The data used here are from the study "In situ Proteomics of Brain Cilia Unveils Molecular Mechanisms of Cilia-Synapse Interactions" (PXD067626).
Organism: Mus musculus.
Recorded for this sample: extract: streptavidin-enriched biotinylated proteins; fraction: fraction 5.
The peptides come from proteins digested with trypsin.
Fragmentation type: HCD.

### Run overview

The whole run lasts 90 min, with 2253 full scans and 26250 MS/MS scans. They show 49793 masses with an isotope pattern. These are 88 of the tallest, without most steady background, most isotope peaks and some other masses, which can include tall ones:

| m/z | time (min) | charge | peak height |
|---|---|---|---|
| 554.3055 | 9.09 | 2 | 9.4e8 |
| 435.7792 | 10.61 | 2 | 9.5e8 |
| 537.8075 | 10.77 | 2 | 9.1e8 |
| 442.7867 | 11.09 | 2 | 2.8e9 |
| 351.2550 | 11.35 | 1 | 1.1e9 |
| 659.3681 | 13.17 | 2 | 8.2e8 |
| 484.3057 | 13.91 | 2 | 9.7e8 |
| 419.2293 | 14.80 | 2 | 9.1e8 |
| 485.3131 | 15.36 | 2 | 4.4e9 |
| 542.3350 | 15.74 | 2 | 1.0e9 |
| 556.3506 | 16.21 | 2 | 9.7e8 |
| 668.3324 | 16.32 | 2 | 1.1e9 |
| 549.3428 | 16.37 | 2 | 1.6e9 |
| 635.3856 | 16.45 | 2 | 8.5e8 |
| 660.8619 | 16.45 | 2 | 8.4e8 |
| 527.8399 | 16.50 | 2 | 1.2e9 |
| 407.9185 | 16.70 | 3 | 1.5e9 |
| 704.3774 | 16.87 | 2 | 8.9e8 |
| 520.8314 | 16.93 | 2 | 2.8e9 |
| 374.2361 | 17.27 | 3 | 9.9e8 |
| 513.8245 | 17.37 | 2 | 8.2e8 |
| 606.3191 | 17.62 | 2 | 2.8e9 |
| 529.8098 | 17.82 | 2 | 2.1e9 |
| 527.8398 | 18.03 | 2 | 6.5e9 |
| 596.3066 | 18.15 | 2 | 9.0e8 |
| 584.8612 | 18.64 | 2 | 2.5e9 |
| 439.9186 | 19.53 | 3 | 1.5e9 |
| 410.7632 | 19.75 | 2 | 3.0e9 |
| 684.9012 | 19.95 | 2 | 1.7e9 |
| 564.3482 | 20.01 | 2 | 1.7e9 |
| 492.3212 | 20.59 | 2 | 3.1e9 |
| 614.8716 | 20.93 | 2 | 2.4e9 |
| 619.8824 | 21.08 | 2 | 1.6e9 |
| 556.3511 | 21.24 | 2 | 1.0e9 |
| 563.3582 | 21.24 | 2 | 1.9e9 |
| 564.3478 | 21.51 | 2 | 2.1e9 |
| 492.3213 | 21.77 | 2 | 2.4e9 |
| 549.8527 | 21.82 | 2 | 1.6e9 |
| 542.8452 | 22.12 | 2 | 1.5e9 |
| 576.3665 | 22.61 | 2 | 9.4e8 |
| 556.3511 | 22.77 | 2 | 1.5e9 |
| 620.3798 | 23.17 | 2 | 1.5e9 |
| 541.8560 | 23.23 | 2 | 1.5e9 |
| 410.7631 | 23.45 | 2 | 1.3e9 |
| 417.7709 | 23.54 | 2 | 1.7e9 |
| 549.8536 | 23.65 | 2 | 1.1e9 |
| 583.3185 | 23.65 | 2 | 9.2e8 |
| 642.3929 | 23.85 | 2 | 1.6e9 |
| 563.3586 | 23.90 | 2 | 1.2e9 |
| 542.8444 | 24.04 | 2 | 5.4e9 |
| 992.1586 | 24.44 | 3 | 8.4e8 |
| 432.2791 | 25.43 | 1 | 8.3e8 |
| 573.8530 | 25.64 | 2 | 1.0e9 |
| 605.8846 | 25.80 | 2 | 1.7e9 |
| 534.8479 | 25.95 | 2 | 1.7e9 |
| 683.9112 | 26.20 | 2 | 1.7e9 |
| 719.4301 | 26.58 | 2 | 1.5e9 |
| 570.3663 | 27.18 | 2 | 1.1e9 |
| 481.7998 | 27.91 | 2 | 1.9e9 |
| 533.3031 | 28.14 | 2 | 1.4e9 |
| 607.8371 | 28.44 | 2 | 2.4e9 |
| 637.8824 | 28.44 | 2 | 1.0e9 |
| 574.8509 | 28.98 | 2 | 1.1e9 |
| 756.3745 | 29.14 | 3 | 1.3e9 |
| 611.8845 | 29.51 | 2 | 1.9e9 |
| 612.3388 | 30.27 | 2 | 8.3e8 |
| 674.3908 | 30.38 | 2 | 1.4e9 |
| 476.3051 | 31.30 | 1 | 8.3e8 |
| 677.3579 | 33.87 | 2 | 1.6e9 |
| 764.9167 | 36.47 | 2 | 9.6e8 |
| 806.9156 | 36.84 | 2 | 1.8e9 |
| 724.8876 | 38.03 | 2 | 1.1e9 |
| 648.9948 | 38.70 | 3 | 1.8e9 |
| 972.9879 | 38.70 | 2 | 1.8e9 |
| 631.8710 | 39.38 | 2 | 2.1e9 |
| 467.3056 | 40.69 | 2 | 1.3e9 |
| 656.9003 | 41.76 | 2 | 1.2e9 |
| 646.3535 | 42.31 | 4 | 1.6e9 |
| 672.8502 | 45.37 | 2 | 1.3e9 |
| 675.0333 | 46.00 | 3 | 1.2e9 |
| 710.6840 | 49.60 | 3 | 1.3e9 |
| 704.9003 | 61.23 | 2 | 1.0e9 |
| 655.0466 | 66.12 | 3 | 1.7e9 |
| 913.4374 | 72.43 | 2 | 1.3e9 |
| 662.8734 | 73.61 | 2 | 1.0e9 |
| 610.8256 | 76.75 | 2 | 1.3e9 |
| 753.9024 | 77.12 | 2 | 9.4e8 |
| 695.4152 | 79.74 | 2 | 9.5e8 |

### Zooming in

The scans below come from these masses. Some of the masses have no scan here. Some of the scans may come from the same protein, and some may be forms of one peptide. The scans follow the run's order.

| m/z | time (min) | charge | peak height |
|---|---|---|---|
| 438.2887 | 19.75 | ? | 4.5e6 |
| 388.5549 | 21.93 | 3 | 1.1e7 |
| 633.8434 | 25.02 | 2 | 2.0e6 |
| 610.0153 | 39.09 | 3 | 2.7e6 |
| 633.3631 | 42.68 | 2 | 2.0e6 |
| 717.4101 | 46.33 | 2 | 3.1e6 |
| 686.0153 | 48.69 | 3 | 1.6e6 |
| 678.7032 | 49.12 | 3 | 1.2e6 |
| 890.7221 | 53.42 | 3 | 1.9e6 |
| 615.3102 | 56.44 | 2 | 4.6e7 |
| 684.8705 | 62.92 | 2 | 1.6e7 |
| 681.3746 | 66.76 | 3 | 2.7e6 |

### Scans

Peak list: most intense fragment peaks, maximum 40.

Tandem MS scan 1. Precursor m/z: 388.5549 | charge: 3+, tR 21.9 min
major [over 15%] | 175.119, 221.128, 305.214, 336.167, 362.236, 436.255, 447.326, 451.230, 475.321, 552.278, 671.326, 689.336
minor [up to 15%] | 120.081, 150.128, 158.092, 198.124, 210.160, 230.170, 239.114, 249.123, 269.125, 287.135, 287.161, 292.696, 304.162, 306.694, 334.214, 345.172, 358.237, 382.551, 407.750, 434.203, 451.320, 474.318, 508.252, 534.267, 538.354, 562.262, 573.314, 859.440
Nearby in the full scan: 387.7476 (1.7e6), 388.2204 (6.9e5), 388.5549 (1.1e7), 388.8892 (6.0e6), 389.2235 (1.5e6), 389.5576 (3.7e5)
Interpretation: [+304.2071]-GLHTFER
P(correct): 99%
Protein: Agrin (Agrn, A2ASQ1)
What each peak is:
120.081 Imm-F
158.092 y1-NH3
175.119 y1
221.128 internal-TF-CO
239.114 internal-HT
249.123 internal-TF
287.135 y2-NH3
304.162 y2
305.214 cleaved tag
306.694 b3^2
336.167 y5-H2O^2
345.172 y5^2
362.236 b1
382.551 prec-H2O^3
434.203 y3-NH3
447.326 a2
451.230 y3
475.321 b2
534.267 y4-H2O
552.278 y4
671.326 y5-H2O
689.336 y5

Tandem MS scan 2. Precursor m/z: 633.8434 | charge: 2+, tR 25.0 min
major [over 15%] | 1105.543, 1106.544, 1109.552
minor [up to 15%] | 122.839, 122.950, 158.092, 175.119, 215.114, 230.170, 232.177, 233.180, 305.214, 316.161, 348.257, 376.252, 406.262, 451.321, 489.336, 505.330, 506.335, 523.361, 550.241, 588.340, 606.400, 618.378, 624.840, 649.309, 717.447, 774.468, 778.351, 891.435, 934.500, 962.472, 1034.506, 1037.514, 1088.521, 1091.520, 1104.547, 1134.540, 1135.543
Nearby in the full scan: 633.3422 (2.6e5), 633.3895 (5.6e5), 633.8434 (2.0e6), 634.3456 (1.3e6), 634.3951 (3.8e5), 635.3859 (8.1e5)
Interpretation: [+304.2071]-ALEVGC[+57.0215]TGR
P(correct): 99%
Protein: Superkiller complex protein 2 (Skic2, Q6NZR5)
What each peak is:
158.092 y1-NH3
175.119 y1
215.114 y2-NH3
305.214 cleaved tag
316.161 y3-NH3
348.257 a1
376.252 b1
489.336 b2
550.241 y5
618.378 b3
624.840 prec-H2O^2
649.309 y6
717.447 b4
774.468 b5
778.351 y7
891.435 y8
934.500 b6

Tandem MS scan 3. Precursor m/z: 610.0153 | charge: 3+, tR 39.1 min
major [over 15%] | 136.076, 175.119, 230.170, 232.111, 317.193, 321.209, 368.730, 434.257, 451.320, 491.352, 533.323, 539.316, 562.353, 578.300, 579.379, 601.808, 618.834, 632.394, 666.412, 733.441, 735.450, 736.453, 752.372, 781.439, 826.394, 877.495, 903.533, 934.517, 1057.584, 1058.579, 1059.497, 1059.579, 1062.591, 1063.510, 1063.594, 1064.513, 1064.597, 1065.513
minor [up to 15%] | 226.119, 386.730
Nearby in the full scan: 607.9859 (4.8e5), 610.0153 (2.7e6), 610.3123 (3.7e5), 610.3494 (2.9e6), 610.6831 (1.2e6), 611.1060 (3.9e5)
Interpretation: [+304.2071]-EVVTGSGLDSQK[+304.2071]
P(correct): 99%
Protein: Cytoplasmic FMR1-interacting protein 2 (Cyfip2, Q5SQX6)
What each peak is:
434.257 b1
451.320 y1
533.323 b2
562.353 y2-NH3
579.379 y2
632.394 b3
666.412 y3
733.441 b4
781.439 y4
877.495 b6
934.517 b7

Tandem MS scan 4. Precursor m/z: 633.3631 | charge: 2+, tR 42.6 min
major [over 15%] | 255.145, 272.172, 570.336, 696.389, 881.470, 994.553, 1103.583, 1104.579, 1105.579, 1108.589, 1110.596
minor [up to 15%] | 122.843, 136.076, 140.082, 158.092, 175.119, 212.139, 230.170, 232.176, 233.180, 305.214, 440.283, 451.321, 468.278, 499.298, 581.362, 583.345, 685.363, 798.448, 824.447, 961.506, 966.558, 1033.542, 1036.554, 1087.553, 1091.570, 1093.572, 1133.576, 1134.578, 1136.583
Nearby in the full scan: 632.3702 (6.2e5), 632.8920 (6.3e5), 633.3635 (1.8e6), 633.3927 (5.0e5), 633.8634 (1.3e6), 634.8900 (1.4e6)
Interpretation: [+304.2071]-YLDAGGIPR
P(correct): 99%
Protein: Calcium/calmodulin-dependent protein kinase type II subunit alpha (Camk2a, P11798)
What each peak is:
136.076 Imm-Y
158.092 y1-NH3
175.119 y1
255.145 y2-NH3
272.172 y2
305.214 cleaved tag
440.283 a1
468.278 b1
499.298 y5
570.336 y6
581.362 b2
685.363 y7
696.389 b3
798.448 y8
824.447 b5
881.470 b6
966.558 a7
994.553 b7

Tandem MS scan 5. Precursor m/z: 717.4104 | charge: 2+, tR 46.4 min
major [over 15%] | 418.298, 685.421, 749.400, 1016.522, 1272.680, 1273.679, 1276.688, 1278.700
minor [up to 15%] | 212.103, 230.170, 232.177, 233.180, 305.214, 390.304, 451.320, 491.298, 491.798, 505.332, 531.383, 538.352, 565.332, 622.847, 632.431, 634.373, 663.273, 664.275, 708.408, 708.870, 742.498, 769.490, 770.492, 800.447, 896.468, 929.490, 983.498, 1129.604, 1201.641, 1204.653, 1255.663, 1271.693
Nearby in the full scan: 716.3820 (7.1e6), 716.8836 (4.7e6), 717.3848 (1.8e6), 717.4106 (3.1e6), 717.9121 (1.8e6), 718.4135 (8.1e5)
Interpretation: [+304.2071]-ISEDFSK[+304.2071]
P(correct): 99%
Protein: Superkiller complex protein 2 (Skic2, Q6NZR5)
What each peak is:
305.214 cleaved tag
390.304 a1
418.298 b1
451.320 y1
505.332 b2
538.352 y2
634.373 b3
685.421 y3
708.408 prec-H2O^2
749.400 b4
800.447 y4
896.468 b5
929.490 y5
983.498 b6
1016.522 y6

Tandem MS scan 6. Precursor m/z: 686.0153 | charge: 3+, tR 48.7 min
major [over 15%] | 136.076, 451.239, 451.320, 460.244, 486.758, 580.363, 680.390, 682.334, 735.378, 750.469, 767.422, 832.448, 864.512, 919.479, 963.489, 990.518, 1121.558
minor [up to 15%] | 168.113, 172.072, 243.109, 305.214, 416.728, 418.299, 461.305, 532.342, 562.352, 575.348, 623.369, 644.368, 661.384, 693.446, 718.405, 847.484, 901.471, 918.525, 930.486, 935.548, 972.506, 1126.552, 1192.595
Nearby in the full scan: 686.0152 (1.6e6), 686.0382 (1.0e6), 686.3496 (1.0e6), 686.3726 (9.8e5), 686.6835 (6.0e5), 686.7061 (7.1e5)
Interpretation: [+304.2071]-GVNC[+57.0215]IDYYSGGDK[+304.2071]
P(correct): 99%
Protein: Coatomer subunit beta' (Copb2, O55029)
What each peak is:
136.076 Imm-Y
305.214 cleaved tag
451.320 y1
461.305 b2
575.348 b3
623.369 y3
680.390 y4
735.378 b4
767.422 y5
930.486 y6
963.489 b6
1126.552 b7

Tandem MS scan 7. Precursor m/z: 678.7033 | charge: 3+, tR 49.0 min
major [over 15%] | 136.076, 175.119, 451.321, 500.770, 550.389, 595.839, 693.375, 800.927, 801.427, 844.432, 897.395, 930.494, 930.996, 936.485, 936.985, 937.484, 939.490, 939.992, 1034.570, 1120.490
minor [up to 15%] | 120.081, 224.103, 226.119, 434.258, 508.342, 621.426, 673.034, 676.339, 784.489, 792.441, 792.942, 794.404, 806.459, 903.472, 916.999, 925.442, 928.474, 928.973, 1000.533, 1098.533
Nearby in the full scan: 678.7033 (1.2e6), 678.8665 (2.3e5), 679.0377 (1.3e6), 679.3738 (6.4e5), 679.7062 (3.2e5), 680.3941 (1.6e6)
Interpretation: [+304.2071]-EASTLIDRPAPQFER
P(correct): 99%
Protein: Band 4.1-like protein 2 (Epb41l2, O70318)
What each peak is:
120.081 Imm-F
175.119 y1
226.119 y3^2
434.258 b1
500.770 y8^2
595.839 b8^2
673.034 prec-NH3^3
676.339 y5
693.375 b4
792.441 b12^2
792.942 b12^2 iso1
800.927 y14^2
801.427 y14^2 iso1
806.459 b5
844.432 y7
930.494 b14^2
930.996 b14^2 iso1
1000.533 y8
1034.570 b7
1098.533 y9-NH3

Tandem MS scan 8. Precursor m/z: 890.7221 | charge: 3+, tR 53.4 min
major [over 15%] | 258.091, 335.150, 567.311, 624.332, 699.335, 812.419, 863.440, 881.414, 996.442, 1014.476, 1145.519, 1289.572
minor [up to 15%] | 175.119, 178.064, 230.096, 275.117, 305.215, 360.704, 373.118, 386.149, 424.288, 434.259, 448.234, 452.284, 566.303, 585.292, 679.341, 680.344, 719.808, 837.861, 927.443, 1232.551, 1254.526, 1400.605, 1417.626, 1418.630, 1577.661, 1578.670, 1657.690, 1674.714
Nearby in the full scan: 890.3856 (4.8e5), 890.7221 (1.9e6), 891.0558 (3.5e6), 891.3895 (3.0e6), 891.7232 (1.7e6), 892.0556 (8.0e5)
Interpretation: [+304.2071]-FDGPC[+57.0215]DPC[+57.0215]QGSMSDLNHIC[+57.0215]R
P(correct): 99%
Protein: Agrin (Agrn, A2ASQ1)
What each peak is:
175.119 y1
230.096 internal-PC[+57.0215]-CO
258.091 internal-PC[+57.0215]
305.215 cleaved tag
335.150 y2
373.118 internal-PC[+57.0215]D
386.149 internal-PC[+57.0215]Q
424.288 a1
448.234 y3
452.284 b1
567.311 b2
585.292 y4
624.332 b3
699.335 y5
812.419 y6
837.861 y14^2
881.414 b5
927.443 y7
996.442 b6
1014.476 y8
1145.519 y9
1232.551 y10
1289.572 y11
1400.605 y12-NH3
1417.626 y12
1418.630 y12 iso1
1577.661 y13
1578.670 y13 iso1
1657.690 y14-NH3
1674.714 y14

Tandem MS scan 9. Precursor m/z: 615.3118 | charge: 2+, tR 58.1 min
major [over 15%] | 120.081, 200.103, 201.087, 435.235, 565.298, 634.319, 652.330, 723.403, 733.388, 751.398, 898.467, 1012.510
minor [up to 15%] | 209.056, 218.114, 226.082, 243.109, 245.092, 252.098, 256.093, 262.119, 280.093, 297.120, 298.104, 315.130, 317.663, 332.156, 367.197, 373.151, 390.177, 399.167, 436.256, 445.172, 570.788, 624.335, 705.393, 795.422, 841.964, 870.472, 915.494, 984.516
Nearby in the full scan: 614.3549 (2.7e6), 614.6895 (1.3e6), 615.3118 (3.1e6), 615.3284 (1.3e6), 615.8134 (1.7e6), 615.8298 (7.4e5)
Interpretation: [+304.2071]-MESVFNQA
P(correct): 99%
Protein: Cytoplasmic FMR1-interacting protein 2 (Cyfip2, Q5SQX6)
What each peak is:
120.081 Imm-F
200.103 y2-H2O
201.087 y2-NH3
218.114 y2
243.109 internal-NQ
262.119 internal-FN
315.130 y3-NH3
332.156 y3
390.177 internal-FNQ
436.256 b1
565.298 b2
624.335 a3
634.319 b3-H2O
652.330 b3
723.403 a4
733.388 b4-H2O
751.398 b4
870.472 a5
898.467 b5
984.516 a6
1012.510 b6

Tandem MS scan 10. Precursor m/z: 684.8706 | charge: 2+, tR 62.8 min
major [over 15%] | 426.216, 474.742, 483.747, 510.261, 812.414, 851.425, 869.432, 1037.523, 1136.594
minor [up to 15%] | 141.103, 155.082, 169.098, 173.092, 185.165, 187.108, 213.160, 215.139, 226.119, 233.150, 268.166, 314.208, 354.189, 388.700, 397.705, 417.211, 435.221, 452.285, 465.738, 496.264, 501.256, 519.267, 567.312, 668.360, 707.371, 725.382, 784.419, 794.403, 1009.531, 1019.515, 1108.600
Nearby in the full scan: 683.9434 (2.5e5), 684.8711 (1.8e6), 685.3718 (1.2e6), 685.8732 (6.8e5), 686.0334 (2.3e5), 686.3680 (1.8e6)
Interpretation: [+304.2071]-FDTGSGPAVLT
P(correct): 99%
Protein: Agrin (Agrn, A2ASQ1)
What each peak is:
141.103 internal-PA-CO
155.082 internal-GP
169.098 internal-PA
185.165 internal-VL-CO
213.160 internal-VL
215.139 y2-H2O
226.119 internal-GPA
233.150 y2
268.166 internal-PAV
314.208 y3-H2O
452.285 b1
567.312 b2
668.360 b3
707.371 b4-H2O
725.382 b4
784.419 y9-H2O
794.403 b5-H2O
812.414 b5
851.425 b6-H2O
869.432 b6
1009.531 a8
1019.515 b8-H2O
1037.523 b8
1108.600 a9
1136.594 b9

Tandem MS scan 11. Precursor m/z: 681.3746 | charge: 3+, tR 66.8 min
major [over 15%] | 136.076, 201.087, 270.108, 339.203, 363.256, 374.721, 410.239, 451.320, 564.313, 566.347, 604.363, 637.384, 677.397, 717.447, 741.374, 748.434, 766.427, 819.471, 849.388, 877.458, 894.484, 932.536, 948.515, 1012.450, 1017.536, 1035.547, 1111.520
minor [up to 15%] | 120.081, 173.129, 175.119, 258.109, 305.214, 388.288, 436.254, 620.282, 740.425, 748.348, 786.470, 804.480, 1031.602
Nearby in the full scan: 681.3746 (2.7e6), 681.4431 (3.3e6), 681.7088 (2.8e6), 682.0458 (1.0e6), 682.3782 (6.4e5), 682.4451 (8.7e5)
Interpretation: [+304.2071]-MQLAAESLQEADK[+304.2071]
P(correct): 99%
Protein: Conserved oligomeric Golgi complex subunit 7 (Cog7, Q3UM29)
What each peak is:
201.087 internal-AE
258.109 internal-QE
305.214 cleaved tag
436.254 b1
451.320 y1
564.313 b2
566.347 y2
637.384 y3
677.397 b3
748.434 b4
766.427 y4
819.471 b5
877.458 y5-NH3
894.484 y5
948.515 b6
1017.536 b7-H2O
1035.547 b7

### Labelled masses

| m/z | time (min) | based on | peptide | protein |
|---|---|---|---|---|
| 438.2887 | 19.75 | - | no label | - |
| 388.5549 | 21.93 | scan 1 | [+304.2071]-GLHTFER | Agrn |
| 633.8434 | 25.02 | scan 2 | [+304.2071]-ALEVGC[+57.0215]TGR | Skic2 |
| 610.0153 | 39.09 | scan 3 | [+304.2071]-EVVTGSGLDSQK[+304.2071] | Cyfip2 |
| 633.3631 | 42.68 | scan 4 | [+304.2071]-YLDAGGIPR | Camk2a |
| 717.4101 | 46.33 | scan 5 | [+304.2071]-ISEDFSK[+304.2071] | Skic2 |
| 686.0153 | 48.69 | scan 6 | [+304.2071]-GVNC[+57.0215]IDYYSGGDK[+304.2071] | Copb2 |
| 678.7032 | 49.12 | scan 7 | [+304.2071]-EASTLIDRPAPQFER | Epb41l2 |
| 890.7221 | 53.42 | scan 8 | [+304.2071]-FDGPC[+57.0215]DPC[+57.0215]QGSMSDLNHIC[+57.0215]R | Agrn |
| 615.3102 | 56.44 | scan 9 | [+304.2071]-MESVFNQA | Cyfip2 |
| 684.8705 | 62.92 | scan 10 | [+304.2071]-FDTGSGPAVLT | Agrn |
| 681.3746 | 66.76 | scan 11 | [+304.2071]-MQLAAESLQEADK[+304.2071] | Cog7 |

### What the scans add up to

- Scans 1, 8 and 10: 3 peptides of Agrin (Agrn, A2ASQ1). These scans cover residues 208-227, 1316-1326 and 1532-1538 of its 1950 residues.
- Scans 2 and 5: 2 peptides of Superkiller complex protein 2 (Skic2, Q6NZR5). These scans cover residues 21-29 and 938-944 of its 1244 residues.
- Scans 3 and 9: 2 peptides of Cytoplasmic FMR1-interacting protein 2 (Cyfip2, Q5SQX6). These scans cover residues 370-381 and 467-474 of its 1253 residues.